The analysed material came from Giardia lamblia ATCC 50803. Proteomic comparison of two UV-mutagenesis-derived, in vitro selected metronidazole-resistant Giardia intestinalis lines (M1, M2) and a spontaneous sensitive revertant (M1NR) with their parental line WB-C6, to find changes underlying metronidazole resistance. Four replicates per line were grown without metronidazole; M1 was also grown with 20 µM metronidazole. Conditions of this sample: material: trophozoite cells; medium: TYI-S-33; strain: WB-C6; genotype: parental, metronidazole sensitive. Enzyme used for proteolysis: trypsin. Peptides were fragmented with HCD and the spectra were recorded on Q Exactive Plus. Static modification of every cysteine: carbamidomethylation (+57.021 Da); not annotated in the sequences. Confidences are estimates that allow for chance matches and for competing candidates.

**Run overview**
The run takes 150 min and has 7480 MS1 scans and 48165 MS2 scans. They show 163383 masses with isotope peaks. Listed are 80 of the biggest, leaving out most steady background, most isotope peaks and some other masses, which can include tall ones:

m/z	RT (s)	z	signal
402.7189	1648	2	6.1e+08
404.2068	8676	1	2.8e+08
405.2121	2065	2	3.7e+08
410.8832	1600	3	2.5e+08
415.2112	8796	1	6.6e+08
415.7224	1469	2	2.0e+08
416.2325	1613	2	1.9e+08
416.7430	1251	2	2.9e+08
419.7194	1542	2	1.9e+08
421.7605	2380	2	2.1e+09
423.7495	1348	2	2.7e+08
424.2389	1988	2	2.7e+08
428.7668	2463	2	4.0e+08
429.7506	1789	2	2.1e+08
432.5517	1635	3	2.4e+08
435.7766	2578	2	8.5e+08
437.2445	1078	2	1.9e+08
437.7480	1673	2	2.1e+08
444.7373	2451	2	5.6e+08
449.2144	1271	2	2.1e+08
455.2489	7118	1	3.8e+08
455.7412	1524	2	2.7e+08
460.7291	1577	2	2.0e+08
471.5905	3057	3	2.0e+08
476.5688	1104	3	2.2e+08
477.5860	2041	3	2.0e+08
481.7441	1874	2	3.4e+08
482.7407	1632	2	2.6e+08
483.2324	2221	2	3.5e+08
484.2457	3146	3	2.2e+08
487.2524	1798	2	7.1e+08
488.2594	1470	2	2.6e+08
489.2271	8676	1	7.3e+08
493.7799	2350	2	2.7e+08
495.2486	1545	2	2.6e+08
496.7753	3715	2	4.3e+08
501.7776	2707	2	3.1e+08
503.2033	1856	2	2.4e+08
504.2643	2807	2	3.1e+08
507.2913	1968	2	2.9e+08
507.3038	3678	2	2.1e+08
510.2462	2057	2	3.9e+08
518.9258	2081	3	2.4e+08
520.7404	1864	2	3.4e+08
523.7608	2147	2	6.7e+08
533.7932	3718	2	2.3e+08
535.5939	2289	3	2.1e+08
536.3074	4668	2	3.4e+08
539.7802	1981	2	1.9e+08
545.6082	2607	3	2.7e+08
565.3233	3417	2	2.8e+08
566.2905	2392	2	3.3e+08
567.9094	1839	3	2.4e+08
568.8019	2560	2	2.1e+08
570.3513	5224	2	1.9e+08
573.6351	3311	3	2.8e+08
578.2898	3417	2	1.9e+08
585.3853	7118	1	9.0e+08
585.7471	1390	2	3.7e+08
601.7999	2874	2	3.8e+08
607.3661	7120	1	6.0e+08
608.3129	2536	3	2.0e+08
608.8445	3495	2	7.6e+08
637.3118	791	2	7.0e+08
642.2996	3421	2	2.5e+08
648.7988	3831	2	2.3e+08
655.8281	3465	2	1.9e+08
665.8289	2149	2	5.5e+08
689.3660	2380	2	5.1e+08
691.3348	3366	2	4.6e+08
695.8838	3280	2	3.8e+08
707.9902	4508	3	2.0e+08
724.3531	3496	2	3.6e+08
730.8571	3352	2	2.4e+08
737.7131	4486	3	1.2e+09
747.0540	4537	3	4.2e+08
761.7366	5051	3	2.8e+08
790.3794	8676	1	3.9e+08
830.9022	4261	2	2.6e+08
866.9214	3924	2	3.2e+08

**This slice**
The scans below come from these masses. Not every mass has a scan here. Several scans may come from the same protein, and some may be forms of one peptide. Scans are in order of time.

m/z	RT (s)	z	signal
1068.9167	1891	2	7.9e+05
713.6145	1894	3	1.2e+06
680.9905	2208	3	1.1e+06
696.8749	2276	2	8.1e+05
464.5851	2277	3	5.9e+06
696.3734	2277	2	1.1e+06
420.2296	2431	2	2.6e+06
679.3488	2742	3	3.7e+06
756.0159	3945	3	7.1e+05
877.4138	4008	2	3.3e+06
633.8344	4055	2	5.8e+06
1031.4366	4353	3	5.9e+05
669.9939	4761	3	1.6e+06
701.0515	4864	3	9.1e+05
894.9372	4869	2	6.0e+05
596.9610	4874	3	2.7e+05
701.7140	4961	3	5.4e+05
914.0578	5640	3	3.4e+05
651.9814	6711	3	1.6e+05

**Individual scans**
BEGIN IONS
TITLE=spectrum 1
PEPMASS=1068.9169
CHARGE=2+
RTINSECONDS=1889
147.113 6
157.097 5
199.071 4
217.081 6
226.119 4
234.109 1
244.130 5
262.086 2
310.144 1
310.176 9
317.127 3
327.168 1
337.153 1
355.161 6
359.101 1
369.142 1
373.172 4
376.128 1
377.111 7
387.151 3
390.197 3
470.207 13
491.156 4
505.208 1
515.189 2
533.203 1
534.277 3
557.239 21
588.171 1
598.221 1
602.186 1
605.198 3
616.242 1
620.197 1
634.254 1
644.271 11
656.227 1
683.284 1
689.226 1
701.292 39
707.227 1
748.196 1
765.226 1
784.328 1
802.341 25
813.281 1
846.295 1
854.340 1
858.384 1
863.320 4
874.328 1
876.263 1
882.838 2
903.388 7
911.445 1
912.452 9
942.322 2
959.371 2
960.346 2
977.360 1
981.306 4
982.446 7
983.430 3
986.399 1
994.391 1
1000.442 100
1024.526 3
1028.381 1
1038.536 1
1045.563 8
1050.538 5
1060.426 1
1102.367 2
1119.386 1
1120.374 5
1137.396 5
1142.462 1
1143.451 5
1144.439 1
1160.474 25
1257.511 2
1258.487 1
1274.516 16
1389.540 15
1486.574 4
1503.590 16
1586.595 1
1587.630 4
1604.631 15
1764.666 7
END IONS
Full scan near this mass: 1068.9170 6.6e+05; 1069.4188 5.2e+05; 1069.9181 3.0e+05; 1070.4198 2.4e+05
Ion assignments: y1 (147.113) | y2 (310.176) | y3 (470.207) | y4 (557.239) | y5 (644.271) | y6 (701.292) | y7 (802.341) | y8 (903.388) | y9 (1000.442) | y10 (1160.474) | y11 (1274.516) | y12 (1389.540) | y13 (1503.590) | y14 (1604.631) | y15 (1764.666) | y15(2+) (882.838) | b2 (157.097) | b3 (244.130) | b4 (373.172) | b5 (533.203) | b6 (634.254) | b8 (863.320) | b9 (977.360) | b10 (1137.396) | y6-H2O (683.284) | y7-H2O (784.328) | y10-H2O (1142.462) | y10-NH3 (1143.451) | y15-NH3(2+) (874.328) | b3-H2O (226.119) | b4-H2O (355.161) | b5-H2O (515.189) | b6-H2O (616.242) | b8-NH3 (846.295) | b10-H2O (1119.386) | b10-NH3 (1120.374) | a5 (505.208) | internal SE-H2O (199.071) | internal SE (217.081) | internal CT (262.086) | internal SEC-H2O (359.101) | internal CTN (376.128) | internal SEC (377.111) | internal CTND (491.156)
Peptide: GVSECTNDNCPTTGSSCYK
Estimated probability: 99%
Protein: Uncharacterized protein (GL50803_0012999, A0A644F0S8)

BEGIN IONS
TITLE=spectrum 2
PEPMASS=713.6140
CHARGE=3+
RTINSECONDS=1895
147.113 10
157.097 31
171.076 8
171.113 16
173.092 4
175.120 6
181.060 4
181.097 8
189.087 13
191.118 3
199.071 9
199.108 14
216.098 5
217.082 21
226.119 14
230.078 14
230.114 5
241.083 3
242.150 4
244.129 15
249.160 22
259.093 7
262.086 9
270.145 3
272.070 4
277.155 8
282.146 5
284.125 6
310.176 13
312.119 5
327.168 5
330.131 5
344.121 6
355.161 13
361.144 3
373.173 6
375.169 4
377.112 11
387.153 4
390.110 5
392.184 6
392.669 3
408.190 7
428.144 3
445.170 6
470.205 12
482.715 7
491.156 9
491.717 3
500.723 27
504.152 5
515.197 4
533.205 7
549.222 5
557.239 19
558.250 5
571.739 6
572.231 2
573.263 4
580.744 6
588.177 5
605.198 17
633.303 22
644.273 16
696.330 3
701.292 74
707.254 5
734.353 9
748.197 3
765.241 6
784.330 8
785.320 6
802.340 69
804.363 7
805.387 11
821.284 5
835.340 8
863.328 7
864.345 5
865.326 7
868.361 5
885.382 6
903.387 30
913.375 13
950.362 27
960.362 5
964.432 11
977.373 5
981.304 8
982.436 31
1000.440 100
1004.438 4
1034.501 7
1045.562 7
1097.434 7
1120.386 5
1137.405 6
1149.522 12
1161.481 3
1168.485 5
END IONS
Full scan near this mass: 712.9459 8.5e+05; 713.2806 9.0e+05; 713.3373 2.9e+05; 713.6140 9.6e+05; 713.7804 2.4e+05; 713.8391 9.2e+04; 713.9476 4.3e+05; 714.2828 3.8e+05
Ion assignments: y1 (147.113) | y2 (310.176) | y3 (470.205) | y4 (557.239) | y5 (644.273) | y6 (701.292) | y7 (802.340) | y8 (903.387) | y9 (1000.440) | y9(2+) (500.723) | y10(2+) (580.744) | b2 (157.097) | b3 (244.129) | b4 (373.173) | b5 (533.205) | b8 (863.328) | b9 (977.373) | b10 (1137.405) | y7-H2O (784.330) | y7-NH3 (785.320) | y7-H2O(2+) (392.669) | y8-H2O (885.382) | y9-H2O (982.436) | y9-H2O(2+) (491.717) | y10-H2O(2+) (571.739) | y10-NH3(2+) (572.231) | b3-H2O (226.119) | b4-H2O (355.161) | b5-H2O (515.197) | internal PT-CO (171.113) | internal PT-H2O (181.097) | internal SE-CO (189.087) | internal SE-H2O (199.071) | internal PT (199.108) | internal TN (216.098) | internal SE (217.082) | internal ND (230.078) | internal CT (262.086) | internal NDN (344.121) | internal SEC (377.112) | internal DNC (390.110) | internal TNDN (445.170) | internal CTND (491.156) | internal NDNC (504.152)
Peptide: GVSECTNDNCPTTGSSCYK picked at isotope +2
Estimated probability: 99%
Protein: Uncharacterized protein (GL50803_0012999, A0A644F0S8)

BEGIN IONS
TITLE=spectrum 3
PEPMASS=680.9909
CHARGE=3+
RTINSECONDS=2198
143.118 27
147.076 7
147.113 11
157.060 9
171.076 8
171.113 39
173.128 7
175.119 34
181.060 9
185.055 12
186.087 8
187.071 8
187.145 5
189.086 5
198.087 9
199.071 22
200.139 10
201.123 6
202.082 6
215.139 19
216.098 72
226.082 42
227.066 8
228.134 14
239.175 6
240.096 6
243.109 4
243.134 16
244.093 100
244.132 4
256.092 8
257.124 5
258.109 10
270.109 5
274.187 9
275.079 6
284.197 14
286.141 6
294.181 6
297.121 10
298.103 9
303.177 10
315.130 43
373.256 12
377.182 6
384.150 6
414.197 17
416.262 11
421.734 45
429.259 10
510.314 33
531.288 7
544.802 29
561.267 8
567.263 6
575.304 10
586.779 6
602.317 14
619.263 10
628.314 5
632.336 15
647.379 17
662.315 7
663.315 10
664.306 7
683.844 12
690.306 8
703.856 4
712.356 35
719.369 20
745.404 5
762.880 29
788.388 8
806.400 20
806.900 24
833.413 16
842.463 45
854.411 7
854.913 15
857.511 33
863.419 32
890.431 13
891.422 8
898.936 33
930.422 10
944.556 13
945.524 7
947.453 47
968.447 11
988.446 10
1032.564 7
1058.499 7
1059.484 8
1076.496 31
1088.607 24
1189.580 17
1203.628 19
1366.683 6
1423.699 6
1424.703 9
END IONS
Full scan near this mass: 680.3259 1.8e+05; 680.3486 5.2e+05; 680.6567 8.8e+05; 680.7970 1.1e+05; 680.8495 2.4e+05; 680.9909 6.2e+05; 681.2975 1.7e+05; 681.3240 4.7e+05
Ion assignments: y1 (175.119) | y2 (274.187) | y3 (373.256) | y4 (510.314) | y5 (647.379) | y7 (857.511) | y7(2+) (429.259) | y10 (1088.607) | y10(2+) (544.802) | y11 (1203.628) | y11(2+) (602.317) | y12 (1366.683) | y12(2+) (683.844) | y13 (1423.699) | y13(2+) (712.356) | y14(2+) (762.880) | y15(2+) (806.400) | y16(2+) (863.419) | y17(2+) (898.936) | b2 (244.093) | b3 (315.130) | y16-H2O(2+) (854.411) | y16-NH3(2+) (854.913) | y17-NH3(2+) (890.431) | b2-H2O (226.082) | b2-NH3 (227.066) | b3-H2O (297.121) | b3-NH3 (298.103) | a2 (216.098) | internal ST-H2O (171.076) | internal AN (186.087) | internal ST (189.086) | internal NS (202.082) | y15(2+) iso1 (806.900) | y13 iso1 (1424.703)
Peptide: NEANSTGYDGSSPLHHVVR picked at isotope +1
Estimated probability: 99%
Protein: Ankyrin repeat protein 1 (GL50803_0011165, A8B823)

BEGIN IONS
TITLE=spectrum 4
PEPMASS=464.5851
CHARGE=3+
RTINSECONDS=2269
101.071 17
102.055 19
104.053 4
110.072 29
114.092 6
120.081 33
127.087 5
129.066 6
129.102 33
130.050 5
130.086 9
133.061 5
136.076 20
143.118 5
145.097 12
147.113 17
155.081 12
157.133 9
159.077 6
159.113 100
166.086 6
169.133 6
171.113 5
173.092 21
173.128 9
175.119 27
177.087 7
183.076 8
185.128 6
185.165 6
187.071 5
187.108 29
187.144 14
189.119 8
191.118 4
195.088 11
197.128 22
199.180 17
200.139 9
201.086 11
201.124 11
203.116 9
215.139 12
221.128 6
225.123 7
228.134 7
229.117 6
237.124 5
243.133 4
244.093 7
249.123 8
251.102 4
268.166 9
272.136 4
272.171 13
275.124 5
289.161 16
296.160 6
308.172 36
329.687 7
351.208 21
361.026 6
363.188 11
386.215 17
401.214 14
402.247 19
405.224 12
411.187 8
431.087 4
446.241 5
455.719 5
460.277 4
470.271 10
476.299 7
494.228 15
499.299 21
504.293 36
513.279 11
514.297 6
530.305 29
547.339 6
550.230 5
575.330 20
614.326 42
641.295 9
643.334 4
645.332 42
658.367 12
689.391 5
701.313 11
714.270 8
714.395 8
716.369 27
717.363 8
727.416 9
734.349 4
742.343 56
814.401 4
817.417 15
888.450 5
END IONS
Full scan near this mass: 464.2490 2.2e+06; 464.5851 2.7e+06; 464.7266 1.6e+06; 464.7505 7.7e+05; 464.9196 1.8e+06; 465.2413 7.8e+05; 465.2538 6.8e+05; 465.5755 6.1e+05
Ion assignments: y1 (175.119) | y2 (289.161) | y3 (402.247) | y4 (530.305) | y5 (645.332) | y6 (716.369) | y7 (817.417) | y8 (888.450) | b2 (195.088) | b3 (308.172) | b4 (405.224) | b4(2+) (203.116) | b5 (504.293) | b6 (575.330) | y2-NH3 (272.136) | y4-NH3 (513.279) | b7-H2O (658.367) | b7-H2O(2+) (329.687) | a5 (476.299) | a6 (547.339) | internal GLP (268.166) | imm Q (101.071) | imm H (110.072)
Peptide: HGLPVATADQINR
Estimated probability: 99%
Protein: Ankyrin repeat protein 1 (GL50803_0011165, A8B823)

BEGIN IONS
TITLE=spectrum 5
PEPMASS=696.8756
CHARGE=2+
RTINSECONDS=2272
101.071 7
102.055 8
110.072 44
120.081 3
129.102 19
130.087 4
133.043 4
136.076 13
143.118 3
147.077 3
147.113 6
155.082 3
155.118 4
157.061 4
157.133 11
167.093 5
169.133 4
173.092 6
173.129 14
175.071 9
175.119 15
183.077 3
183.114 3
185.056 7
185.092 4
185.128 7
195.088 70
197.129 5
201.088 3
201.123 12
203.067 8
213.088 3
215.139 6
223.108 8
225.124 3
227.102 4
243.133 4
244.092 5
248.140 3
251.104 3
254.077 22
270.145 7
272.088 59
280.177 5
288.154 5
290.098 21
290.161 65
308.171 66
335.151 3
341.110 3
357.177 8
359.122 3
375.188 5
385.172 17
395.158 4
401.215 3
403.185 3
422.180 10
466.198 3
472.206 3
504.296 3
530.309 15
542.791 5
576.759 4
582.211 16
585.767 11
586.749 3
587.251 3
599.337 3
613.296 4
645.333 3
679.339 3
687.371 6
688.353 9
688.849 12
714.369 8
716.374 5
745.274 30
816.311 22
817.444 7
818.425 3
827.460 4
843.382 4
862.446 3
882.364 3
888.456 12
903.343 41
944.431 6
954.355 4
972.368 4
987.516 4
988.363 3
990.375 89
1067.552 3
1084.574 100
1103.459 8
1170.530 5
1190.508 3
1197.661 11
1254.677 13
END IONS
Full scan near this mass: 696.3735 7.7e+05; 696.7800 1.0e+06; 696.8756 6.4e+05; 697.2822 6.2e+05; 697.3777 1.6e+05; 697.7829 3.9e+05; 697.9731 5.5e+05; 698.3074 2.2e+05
Ion assignments: y1 (175.119) | y4 (530.309) | y5 (645.333) | y6 (716.374) | y8 (888.456) | y9 (987.516) | y10 (1084.574) | y10(2+) (542.791) | y11 (1197.661) | y11(2+) (599.337) | y12 (1254.677) | b2 (195.088) | b3 (308.171) | b5 (504.296) | b9 (862.446) | y10-NH3 (1067.552) | b3-H2O (290.161) | a2 (167.093) | a3 (280.177) | parent-H2O(2+) (687.371) | internal DQI (357.177) | imm Q (101.071) | imm H (110.072)
Peptide: HGLPVATADQINR picked at isotope +1
Estimated probability: 99%
Protein: Ankyrin repeat protein 1 (GL50803_0011165, A8B823)

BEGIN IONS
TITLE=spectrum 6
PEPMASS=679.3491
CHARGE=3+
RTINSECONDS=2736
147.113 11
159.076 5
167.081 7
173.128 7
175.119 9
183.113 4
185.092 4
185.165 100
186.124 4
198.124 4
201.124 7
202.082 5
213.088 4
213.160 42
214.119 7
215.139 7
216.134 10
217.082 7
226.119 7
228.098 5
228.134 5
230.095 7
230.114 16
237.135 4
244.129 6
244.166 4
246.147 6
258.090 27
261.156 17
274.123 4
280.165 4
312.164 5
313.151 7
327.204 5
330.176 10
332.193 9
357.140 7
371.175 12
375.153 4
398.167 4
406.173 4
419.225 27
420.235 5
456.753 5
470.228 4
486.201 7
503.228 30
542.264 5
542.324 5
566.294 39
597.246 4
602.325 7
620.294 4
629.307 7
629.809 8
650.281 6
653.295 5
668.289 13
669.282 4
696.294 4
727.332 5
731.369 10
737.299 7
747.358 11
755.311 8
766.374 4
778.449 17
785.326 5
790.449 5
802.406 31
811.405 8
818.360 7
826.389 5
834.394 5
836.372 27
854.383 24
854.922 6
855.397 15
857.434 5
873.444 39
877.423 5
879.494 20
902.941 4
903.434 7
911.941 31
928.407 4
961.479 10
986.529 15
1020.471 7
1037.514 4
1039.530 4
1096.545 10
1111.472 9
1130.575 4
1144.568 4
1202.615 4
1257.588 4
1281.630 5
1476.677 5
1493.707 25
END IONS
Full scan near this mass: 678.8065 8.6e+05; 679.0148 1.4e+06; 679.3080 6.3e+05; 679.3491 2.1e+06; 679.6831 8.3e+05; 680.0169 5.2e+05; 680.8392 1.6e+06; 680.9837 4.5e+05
Ion assignments: y1 (147.113) | y2 (261.156) | y3 (332.193) | y4 (419.225) | y5 (566.294) | y7 (778.449) | y8 (879.494) | y9 (1039.530) | y10 (1096.545) | y12 (1281.630) | y14 (1493.707) | y14(2+) (747.358) | y15(2+) (811.405) | y16(2+) (854.922) | y17(2+) (911.941) | y18(2+) (961.479) | b2 (213.160) | b3 (327.204) | b12 (1257.588) | y2-NH3 (244.129) | y14-NH3 (1476.677) | y15-H2O(2+) (802.406) | y17-H2O(2+) (902.941) | y17-NH3(2+) (903.434) | b12-H2O(2+) (620.294) | a2 (185.165) | internal SA (159.076) | internal TV-CO (173.128) | internal TV-H2O (183.113) | internal PD-CO (185.092) | internal VN-CO (186.124) | internal SK-H2O (198.124) | internal TV (201.124) | internal NS (202.082) | internal PD (213.088) | internal VN (214.119) | internal SK (216.134) | internal NSK-H2O (312.164) | internal NSK (330.176) | internal PDGQ (398.167)
Peptide: IVNSKPDGQGCTVIFSANK picked at isotope +1
Estimated probability: 99%
Protein: Uncharacterized protein (GL50803_0012999, A0A644F0S8)

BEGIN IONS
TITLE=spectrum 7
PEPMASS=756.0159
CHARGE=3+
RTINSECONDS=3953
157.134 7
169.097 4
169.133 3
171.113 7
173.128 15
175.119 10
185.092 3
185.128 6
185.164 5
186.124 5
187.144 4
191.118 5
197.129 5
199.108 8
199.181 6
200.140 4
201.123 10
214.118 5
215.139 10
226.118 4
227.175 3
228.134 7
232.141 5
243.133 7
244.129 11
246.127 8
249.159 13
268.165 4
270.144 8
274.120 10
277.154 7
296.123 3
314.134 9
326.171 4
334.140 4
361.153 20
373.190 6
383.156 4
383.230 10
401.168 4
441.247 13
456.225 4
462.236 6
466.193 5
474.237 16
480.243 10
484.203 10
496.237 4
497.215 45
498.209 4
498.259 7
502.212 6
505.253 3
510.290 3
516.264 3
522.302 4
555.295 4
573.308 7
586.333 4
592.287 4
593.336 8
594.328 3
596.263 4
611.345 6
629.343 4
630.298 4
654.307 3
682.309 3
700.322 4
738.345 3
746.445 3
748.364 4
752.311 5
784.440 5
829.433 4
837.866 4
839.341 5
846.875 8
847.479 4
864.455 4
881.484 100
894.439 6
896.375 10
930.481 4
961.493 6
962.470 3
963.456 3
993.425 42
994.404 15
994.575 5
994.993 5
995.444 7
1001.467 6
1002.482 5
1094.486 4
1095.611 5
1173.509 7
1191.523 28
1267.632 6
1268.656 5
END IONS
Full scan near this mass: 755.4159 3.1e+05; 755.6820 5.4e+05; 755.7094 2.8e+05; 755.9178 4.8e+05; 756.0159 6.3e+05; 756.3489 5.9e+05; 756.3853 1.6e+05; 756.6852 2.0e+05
Ion assignments: y1 (175.119) | y4 (505.253) | y5 (592.287) | y6 (752.311) | y7 (839.341) | y8 (896.375) | y9 (993.425) | y9(2+) (497.215) | y10 (1094.486) | y11 (1191.523) | y11(2+) (596.263) | y16(2+) (846.875) | b2 (201.123) | b3 (361.153) | b4 (474.237) | b5 (573.308) | y11-H2O (1173.509) | y16-H2O(2+) (837.866) | b4-H2O (456.225) | b5-H2O (555.295) | a2 (173.128) | internal PTD-H2O (296.123) | internal PTD (314.134) | internal CIV (373.190) | internal PTDS (401.168) | internal PTDST (502.212)
Peptide: SICIVPTDSTPTPGSCSGCIR picked at isotope +1
Estimated probability: 99%
Protein: High cysteine membrane protein Group 3 (GL50803_0027717, A8BGA3)

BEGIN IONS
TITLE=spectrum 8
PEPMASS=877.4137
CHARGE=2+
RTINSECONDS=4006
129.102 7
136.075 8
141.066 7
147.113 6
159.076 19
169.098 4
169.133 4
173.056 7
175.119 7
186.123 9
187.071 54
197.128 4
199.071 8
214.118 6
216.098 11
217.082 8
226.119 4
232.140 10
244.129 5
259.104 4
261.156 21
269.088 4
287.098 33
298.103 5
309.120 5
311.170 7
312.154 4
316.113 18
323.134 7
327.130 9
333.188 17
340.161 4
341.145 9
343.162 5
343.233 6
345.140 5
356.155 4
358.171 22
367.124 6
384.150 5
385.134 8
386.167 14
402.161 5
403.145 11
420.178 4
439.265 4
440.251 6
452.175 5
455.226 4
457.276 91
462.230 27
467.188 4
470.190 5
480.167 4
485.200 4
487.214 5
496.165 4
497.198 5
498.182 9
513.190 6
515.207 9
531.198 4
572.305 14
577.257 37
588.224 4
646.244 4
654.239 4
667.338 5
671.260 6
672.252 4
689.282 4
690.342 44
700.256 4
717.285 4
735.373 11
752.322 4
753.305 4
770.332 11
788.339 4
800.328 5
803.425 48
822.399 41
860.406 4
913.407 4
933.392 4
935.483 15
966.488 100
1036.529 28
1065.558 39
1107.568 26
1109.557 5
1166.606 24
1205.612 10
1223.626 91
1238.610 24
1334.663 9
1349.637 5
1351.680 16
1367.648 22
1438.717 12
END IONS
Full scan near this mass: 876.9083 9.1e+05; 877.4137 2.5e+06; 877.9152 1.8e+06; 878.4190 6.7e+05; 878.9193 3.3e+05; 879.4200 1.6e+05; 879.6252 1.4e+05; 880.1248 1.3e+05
Ion assignments: y1 (175.119) | y2 (232.140) | y3 (333.188) | y4 (462.230) | y5 (577.257) | y6 (690.342) | y7 (803.425) | y8 (966.488) | y9 (1065.558) | y10 (1166.606) | y11 (1223.626) | y12 (1351.680) | y13 (1438.717) | b2 (187.071) | b3 (316.113) | b4 (403.145) | b5 (531.198) | b6 (588.224) | b8 (788.339) | y11-H2O (1205.612) | y12-NH3 (1334.663) | y12-H2O(2+) (667.338) | b3-H2O (298.103) | b4-H2O (385.134) | b5-H2O (513.190) | b7-H2O (671.260) | b7-NH3 (672.252) | b8-H2O (770.332) | b9-H2O (933.392) | a2 (159.076) | internal ES-H2O (199.071) | internal SQ (216.098) | internal ES (217.082) | internal ESQ-H2O (327.130) | internal ESQ (345.140) | internal ESQG (402.161) | imm Y (136.075)
Peptide: GEESQGTVYLLDETGR
Estimated probability: 99%
Protein: Uncharacterized protein (GL50803_0012999, A0A644F0S8)

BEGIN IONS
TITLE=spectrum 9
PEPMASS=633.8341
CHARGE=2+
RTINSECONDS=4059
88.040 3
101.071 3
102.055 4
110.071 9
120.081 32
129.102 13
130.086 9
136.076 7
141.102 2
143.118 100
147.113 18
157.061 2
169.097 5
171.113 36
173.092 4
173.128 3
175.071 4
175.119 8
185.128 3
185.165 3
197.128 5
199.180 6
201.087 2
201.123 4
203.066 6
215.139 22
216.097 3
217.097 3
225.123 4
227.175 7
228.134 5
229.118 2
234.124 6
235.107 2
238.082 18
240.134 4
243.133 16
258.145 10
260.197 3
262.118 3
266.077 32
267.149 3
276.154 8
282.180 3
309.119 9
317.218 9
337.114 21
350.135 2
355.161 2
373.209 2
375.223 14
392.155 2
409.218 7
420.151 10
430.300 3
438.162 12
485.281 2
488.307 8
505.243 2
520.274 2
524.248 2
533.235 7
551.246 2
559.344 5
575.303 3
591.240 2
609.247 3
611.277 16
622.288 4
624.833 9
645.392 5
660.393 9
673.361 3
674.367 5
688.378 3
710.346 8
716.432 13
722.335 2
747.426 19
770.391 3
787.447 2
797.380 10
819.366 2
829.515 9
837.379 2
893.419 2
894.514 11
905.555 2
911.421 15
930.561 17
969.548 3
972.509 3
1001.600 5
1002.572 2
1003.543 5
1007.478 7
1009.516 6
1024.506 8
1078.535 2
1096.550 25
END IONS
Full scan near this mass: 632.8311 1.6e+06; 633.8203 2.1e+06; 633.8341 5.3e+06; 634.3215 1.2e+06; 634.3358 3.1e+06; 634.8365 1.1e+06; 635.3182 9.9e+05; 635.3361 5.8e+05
Ion assignments: y1 (147.113) | y2 (276.154) | y3 (375.223) | y4 (488.307) | y5 (559.344) | y6 (660.393) | y7 (747.426) | y9 (1009.516) | y10 (1096.550) | b2 (171.113) | b3 (258.145) | y1-H2O (129.102) | y1-NH3 (130.086) | y10-H2O (1078.535) | b3-H2O (240.134) | b4-H2O (355.161) | a2 (143.118) | internal SDF (350.135) | internal STAI (373.209) | imm D (88.040) | imm E (102.055) | imm F (120.081)
Peptide: GISDFSTAIVEK
Estimated probability: 99%
Protein: Uncharacterized protein (GL50803_0012999, A0A644F0S8)

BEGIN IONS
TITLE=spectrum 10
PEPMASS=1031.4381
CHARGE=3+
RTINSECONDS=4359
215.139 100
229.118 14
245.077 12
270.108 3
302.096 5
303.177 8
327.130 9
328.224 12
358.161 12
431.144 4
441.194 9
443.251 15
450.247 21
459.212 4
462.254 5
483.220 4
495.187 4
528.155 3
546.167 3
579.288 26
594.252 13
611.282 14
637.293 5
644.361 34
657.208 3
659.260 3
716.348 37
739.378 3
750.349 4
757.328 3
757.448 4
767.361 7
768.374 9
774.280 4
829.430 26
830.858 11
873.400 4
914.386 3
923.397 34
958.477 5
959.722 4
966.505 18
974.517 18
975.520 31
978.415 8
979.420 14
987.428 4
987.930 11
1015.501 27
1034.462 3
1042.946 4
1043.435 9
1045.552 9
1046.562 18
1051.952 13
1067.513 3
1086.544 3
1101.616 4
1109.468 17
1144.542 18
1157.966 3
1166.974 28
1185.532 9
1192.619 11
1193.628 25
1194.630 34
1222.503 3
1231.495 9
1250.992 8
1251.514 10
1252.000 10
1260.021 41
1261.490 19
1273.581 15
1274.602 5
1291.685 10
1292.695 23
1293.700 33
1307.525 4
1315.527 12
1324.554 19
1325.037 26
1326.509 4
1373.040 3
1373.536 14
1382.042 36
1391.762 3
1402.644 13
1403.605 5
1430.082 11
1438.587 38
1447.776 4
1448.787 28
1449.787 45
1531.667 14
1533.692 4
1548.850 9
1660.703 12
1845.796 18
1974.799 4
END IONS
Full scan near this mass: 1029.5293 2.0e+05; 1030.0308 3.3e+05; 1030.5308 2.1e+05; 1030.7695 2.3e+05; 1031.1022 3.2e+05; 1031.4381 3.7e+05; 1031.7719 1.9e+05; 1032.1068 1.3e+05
Ion assignments: y2 (303.177) | y3 (450.247) | y4 (579.288) | y5 (716.348) | y6 (829.430) | y7 (958.477) | y8 (1015.501) | y9 (1144.542) | y10 (1273.581) | y10(2+) (637.293) | y11 (1402.644) | y12 (1531.667) | y13 (1660.703) | y13(2+) (830.858) | y15 (1845.796) | y15(2+) (923.397) | y16(2+) (987.428) | y17(2+) (1051.952) | y18(2+) (1109.468) | y19(2+) (1166.974) | y20(2+) (1231.495) | y21(2+) (1260.021) | y23(2+) (1382.042) | y24(2+) (1438.587) | b2 (215.139) | b3 (328.224) | b4 (443.251) | y12-H2O(2+) (757.328) | y15-H2O(2+) (914.386) | y16-H2O(2+) (978.415) | y17-H2O(2+) (1042.946) | y17-NH3(2+) (1043.435) | y19-H2O(2+) (1157.966) | y20-H2O(2+) (1222.503) | y21-H2O(2+) (1250.992) | y21-NH3(2+) (1251.514) | y22-H2O(2+) (1315.527) | y23-H2O(2+) (1373.040) | y23-NH3(2+) (1373.536) | y24-NH3(2+) (1430.082) | internal ID (229.118) | internal DE (245.077) | internal DEG (302.096) | internal IDE (358.161) | internal DEGE (431.144) | y16(2+) iso1 (987.930)
Peptide: TIIDEGEDDEQGQEEEEEGELHEFQR picked at isotope +2
Estimated probability: 99%
Protein: Ubiquitin-conjugating enzyme E2 (E3-independent) (GL50803_0012950, A8BS74)

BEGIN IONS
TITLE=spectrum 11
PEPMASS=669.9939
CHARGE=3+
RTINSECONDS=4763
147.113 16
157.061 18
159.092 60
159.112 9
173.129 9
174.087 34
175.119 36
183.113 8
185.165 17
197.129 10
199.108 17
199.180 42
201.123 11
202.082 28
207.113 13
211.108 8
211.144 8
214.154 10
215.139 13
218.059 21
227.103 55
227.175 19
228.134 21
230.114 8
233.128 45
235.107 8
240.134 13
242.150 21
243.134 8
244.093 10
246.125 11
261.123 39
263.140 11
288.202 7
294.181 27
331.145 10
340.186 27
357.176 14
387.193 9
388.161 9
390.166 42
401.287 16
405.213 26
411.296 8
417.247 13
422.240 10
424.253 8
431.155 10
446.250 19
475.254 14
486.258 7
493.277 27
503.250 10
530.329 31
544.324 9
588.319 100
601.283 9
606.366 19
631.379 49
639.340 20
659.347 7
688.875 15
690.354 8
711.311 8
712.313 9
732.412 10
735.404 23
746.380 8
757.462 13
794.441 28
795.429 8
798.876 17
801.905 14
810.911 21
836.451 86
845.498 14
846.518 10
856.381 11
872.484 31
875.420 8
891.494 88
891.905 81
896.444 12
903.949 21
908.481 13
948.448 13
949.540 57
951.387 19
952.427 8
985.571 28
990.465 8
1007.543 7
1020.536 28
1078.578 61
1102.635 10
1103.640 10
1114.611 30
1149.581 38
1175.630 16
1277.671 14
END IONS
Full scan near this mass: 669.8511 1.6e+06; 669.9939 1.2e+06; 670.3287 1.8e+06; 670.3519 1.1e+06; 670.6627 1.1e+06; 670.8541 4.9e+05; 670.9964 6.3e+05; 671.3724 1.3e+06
Ion assignments: y1 (175.119) | y2 (288.202) | y3 (401.287) | y4 (530.329) | y5 (631.379) | y6 (794.441) | y7 (891.494) | y7(2+) (446.250) | y8 (1020.536) | y9 (1149.581) | y10 (1277.671) | y10(2+) (639.340) | y11(2+) (688.875) | y13(2+) (810.911) | y14(2+) (903.949) | b2 (202.082) | b3 (388.161) | y13-H2O(2+) (801.905) | a2 (174.087) | internal EPY (390.166) | internal WED (431.155) | internal VKEE (486.258) | imm W (159.092)
Peptide: NSWEDVKEEPYTELLR
Estimated probability: 99%
Protein: Ubiquitin-conjugating enzyme E2 (E3-independent) (GL50803_0012950, A8BS74)

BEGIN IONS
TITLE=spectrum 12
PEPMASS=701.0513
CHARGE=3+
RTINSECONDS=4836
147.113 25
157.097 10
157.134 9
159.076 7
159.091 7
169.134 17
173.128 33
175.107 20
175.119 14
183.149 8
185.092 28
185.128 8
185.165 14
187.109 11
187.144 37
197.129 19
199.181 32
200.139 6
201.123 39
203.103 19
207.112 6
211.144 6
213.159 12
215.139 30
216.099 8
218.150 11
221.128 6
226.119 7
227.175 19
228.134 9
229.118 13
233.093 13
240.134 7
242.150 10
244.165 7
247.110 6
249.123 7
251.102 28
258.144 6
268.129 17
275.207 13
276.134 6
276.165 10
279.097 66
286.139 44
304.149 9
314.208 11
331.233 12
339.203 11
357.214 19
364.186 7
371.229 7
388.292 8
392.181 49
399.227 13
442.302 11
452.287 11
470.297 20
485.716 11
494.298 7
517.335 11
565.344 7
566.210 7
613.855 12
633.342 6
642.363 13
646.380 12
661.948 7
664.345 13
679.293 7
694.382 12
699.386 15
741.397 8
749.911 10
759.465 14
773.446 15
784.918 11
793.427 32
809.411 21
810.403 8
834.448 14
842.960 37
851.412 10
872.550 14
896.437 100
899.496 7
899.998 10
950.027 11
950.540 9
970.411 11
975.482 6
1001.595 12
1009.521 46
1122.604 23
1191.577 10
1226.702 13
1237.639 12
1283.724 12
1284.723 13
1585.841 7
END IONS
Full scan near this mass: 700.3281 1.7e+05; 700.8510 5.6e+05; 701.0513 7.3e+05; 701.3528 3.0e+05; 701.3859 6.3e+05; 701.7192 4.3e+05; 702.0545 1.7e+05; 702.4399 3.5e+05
Ion assignments: y1 (147.113) | y2 (275.207) | y3 (388.292) | y4 (517.335) | y5 (646.380) | y6 (759.465) | y7 (872.550) | y8 (1001.595) | y10 (1226.702) | y10(2+) (613.855) | y11 (1283.724) | y11(2+) (642.363) | y12(2+) (699.386) | y13(2+) (749.911) | y14 (1585.841) | y14(2+) (793.427) | y15(2+) (842.960) | y16(2+) (899.496) | y17(2+) (950.027) | b2 (203.103) | b3 (304.149) | y6-H2O(2+) (371.229) | y13-NH3(2+) (741.397) | y14-NH3(2+) (784.918) | y15-NH3(2+) (834.448) | b2-H2O (185.092) | b3-H2O (286.139) | b4-H2O (399.227) | a2 (175.107) | internal TIV (314.208) | y16(2+) iso1 (899.998) | y11 iso1 (1284.723)
Peptide: TTTIVSTNGPQELLEEIKK
Estimated probability: 99%
Protein: Uncharacterized protein (GL50803_0012999, A0A644F0S8)

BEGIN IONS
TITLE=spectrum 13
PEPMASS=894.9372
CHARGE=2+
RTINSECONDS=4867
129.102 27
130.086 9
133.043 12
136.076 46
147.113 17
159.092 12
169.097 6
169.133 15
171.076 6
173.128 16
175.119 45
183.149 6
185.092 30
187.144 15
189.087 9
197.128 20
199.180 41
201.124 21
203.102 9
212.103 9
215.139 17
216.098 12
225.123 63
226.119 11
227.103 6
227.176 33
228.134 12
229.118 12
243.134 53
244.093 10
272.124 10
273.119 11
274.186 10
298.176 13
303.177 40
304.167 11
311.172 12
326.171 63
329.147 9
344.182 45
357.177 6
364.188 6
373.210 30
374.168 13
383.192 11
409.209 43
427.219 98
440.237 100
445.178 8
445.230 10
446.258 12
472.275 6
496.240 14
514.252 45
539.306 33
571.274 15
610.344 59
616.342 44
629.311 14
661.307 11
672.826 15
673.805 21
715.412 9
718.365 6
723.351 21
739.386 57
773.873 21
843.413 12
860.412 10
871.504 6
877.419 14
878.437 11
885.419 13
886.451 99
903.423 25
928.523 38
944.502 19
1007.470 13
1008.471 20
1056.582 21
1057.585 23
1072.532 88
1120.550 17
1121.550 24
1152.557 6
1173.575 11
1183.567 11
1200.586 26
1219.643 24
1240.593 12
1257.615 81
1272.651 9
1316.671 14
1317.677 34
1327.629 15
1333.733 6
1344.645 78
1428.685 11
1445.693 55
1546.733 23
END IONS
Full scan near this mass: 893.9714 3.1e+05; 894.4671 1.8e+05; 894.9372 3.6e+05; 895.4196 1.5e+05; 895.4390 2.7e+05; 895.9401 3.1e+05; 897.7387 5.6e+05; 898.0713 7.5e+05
Ion assignments: y1 (175.119) | y2 (303.177) | y3 (440.237) | y4 (539.306) | y5 (610.344) | y6 (739.386) | y7 (886.451) | y8 (1072.532) | y9 (1200.586) | y10 (1257.615) | y10(2+) (629.311) | y11 (1344.645) | y11(2+) (672.826) | y12 (1445.693) | y12(2+) (723.351) | y13 (1546.733) | y13(2+) (773.873) | b2 (243.134) | b3 (344.182) | b4 (445.230) | b8 (903.423) | y9-NH3 (1183.567) | y10-NH3 (1240.593) | y11-NH3 (1327.629) | b2-H2O (225.123) | b3-H2O (326.171) | b4-H2O (427.219) | b5-H2O (514.252) | b6-H2O (571.274) | a2 (215.139) | internal TS-H2O (171.076) | internal TT-H2O (185.092) | internal TS (189.087) | internal TT (203.102) | internal SGQ (273.119) | internal TSGQ (374.168) | imm W (159.092)
Peptide: [Acetyl]-SITTSGQWFEAVHQR
Estimated probability: 99%
Protein: Ankyrin repeat protein 1 (GL50803_0011165, A8B823)

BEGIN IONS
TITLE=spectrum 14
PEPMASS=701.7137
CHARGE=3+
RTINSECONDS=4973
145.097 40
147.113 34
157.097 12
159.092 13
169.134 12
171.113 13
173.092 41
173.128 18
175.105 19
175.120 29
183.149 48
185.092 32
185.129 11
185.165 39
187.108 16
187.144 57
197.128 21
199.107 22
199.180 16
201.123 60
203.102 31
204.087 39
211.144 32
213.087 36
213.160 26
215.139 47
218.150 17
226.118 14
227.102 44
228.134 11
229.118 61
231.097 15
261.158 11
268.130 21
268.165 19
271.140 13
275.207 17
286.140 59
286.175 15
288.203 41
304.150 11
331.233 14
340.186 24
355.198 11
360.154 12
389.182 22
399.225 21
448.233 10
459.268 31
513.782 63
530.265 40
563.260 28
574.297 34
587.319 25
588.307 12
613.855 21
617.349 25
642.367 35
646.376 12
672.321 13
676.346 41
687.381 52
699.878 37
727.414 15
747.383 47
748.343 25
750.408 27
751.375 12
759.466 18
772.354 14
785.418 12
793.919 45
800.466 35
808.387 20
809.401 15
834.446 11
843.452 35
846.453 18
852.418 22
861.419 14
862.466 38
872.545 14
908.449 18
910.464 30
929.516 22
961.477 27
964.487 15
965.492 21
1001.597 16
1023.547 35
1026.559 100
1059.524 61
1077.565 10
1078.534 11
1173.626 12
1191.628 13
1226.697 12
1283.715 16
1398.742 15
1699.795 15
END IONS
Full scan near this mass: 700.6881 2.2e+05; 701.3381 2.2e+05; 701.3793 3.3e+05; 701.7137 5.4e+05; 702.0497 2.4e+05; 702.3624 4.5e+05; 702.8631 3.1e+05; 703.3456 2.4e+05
Ion assignments: y1 (147.113) | y2 (275.207) | y5 (646.376) | y6 (759.466) | y7 (872.545) | y8 (1001.597) | y10 (1226.697) | y10(2+) (613.855) | y11 (1283.715) | y11(2+) (642.367) | y12 (1398.742) | y12(2+) (699.878) | y13(2+) (750.408) | y14(2+) (793.919) | y15(2+) (843.452) | b2 (203.102) | b3 (304.150) | y15-H2O(2+) (834.446) | b2-H2O (185.092) | b3-H2O (286.140) | b4-H2O (399.225) | a2 (175.105)
Peptide: TTTIVSTN[Deamidated]GPQELLEEIKK picked at isotope +1
Estimated probability: 90%
Protein: Uncharacterized protein (GL50803_0012999, A0A644F0S8)

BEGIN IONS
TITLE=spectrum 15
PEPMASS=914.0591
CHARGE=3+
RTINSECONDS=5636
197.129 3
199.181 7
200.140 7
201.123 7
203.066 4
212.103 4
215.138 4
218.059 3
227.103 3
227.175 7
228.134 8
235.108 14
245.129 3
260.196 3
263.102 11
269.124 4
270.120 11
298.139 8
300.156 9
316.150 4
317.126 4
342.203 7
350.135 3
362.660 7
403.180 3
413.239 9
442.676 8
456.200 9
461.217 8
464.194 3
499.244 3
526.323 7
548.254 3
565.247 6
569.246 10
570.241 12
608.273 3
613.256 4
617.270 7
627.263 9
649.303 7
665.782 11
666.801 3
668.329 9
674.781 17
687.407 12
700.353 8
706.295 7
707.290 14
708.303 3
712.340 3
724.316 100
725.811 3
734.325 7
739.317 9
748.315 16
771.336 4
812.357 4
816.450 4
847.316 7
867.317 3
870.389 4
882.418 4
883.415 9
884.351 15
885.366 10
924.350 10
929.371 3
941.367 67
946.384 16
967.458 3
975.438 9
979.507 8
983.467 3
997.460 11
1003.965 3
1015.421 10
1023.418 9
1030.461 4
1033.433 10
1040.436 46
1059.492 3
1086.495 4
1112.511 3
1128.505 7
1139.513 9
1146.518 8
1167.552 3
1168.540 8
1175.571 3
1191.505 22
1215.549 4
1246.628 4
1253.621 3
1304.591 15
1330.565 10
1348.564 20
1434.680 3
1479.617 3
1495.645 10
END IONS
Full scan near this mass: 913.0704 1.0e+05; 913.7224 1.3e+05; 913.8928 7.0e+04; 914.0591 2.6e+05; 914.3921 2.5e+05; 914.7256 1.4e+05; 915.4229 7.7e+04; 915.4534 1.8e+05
Ion assignments: y3 (464.194) | y7 (882.418) | y10 (1167.552) | b2 (212.103) | b10 (870.389) | y7 iso1 (883.415)
Peptide: NPSAGPSATSCFACYGLDGTLFCER picked at isotope +2
Estimated probability: 45%
Not ruled out: another sequence or form, probability 55%
Protein: High cysteine membrane protein Group 3 (GL50803_0027717, A8BGA3), if the peptide is right

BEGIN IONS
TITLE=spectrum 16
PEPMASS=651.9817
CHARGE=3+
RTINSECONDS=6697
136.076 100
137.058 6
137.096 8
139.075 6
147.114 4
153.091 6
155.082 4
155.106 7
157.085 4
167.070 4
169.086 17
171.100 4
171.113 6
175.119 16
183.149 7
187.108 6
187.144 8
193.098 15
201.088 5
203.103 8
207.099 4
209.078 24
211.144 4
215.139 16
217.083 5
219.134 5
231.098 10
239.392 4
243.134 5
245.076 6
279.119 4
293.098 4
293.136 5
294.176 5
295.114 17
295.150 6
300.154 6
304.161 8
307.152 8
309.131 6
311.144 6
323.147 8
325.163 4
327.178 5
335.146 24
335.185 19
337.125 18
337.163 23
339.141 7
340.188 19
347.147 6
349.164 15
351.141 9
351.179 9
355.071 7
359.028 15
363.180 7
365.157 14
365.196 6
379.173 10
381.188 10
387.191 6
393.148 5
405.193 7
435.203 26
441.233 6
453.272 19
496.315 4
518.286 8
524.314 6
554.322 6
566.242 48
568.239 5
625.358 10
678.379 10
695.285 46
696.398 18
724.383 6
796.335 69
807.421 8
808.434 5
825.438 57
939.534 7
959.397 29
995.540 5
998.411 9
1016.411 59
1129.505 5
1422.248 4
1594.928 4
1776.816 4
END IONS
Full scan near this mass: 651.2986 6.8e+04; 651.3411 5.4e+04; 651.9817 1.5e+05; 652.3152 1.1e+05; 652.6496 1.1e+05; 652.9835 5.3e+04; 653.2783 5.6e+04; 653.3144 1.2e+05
Ion assignments: y1 (175.119) | y2 (304.161) | y3 (435.203) | y4 (566.242) | y5 (695.285) | y6 (796.335) | y7 (959.397) | y8 (1016.411) | y9 (1129.505) | b4 (441.233) | b5 (554.322) | b6 (625.358) | b7 (696.398) | b8 (825.438) | b10 (995.540) | y5-H2O(2+) (339.141) | y8-H2O (998.411) | b3-H2O (294.176) | b7-H2O (678.379) | b8-H2O (807.421) | a2 (171.113) | internal PL-CO (183.149) | internal AE (201.088) | internal TE-CO (203.103) | internal PL (211.144) | internal LE-CO (215.139) | internal TE (231.098) | internal LE (243.134) | internal ELG (300.154) | internal PLE (340.188) | internal PLEL (453.272) | imm Y (136.076)
Peptide: TPLELAAELGYTEMMER
Estimated probability: 98%
Protein: Ankyrin repeat protein 1 (GL50803_0011165, A8B823)

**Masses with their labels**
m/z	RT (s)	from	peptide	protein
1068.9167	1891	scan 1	GVSECTNDNCPTTGSSCYK	Uncharacterized protein (A0A644F0S8)
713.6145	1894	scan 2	GVSECTNDNCPTTGSSCYK picked at isotope +2	Uncharacterized protein (A0A644F0S8)
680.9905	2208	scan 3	NEANSTGYDGSSPLHHVVR picked at isotope +1	Ankyrin repeat protein 1 (A8B823)
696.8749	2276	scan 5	HGLPVATADQINR picked at isotope +1	Ankyrin repeat protein 1 (A8B823)
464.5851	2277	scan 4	HGLPVATADQINR	Ankyrin repeat protein 1 (A8B823)
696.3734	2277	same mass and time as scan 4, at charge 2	HGLPVATADQINR	Ankyrin repeat protein 1 (A8B823)
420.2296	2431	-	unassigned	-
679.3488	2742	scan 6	IVNSKPDGQGCTVIFSANK picked at isotope +1	Uncharacterized protein (A0A644F0S8)
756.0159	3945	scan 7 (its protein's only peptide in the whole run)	SICIVPTDSTPTPGSCSGCIR picked at isotope +1	High cysteine membrane protein Group 3 (A8BGA3) (rests on one peptide)
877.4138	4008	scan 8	GEESQGTVYLLDETGR	Uncharacterized protein (A0A644F0S8)
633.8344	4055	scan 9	GISDFSTAIVEK	Uncharacterized protein (A0A644F0S8)
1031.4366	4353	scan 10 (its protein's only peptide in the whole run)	TIIDEGEDDEQGQEEEEEGELHEFQR picked at isotope +2	Ubiquitin-conjugating enzyme E2 (E3-independent) (A8BS74) (rests on one peptide)
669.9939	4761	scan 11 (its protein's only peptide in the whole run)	NSWEDVKEEPYTELLR	Ubiquitin-conjugating enzyme E2 (E3-independent) (A8BS74) (rests on one peptide)
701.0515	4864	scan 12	TTTIVSTNGPQELLEEIKK	Uncharacterized protein (A0A644F0S8)
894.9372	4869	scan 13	[Acetyl]-SITTSGQWFEAVHQR	Ankyrin repeat protein 1 (A8B823)
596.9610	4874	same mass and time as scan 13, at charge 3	[Acetyl]-SITTSGQWFEAVHQR	Ankyrin repeat protein 1 (A8B823)
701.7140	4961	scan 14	TTTIVSTN[Deamidated]GPQELLEEIKK picked at isotope +1	Uncharacterized protein (A0A644F0S8)
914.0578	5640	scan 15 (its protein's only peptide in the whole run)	NPSAGPSATSCFACYGLDGTLFCER picked at isotope +2 (only a guess)	High cysteine membrane protein Group 3 (A8BGA3), if the peptide is right (rests on one peptide)
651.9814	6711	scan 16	TPLELAAELGYTEMMER	Ankyrin repeat protein 1 (A8B823)

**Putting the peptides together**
- Scans 1, 2, 6, 8, 9, 12 and 14: 5 peptides of Uncharacterized protein (GL50803_0012999, A0A644F0S8). These scans cover residues 29-44, 54-65, 84-102 and 105-142 of its 197 residues.
- Scans 3, 4, 5, 13 and 16: 4 peptides of Ankyrin repeat protein 1 (GL50803_0011165, A8B823). These scans cover residues 2-16, 89-107, 131-147 and 151-163 of its 748 residues.
- Scans 10 and 11: 2 peptides of Ubiquitin-conjugating enzyme E2 (E3-independent) (GL50803_0012950, A8BS74). These scans cover residues 152-193 of its 196 residues.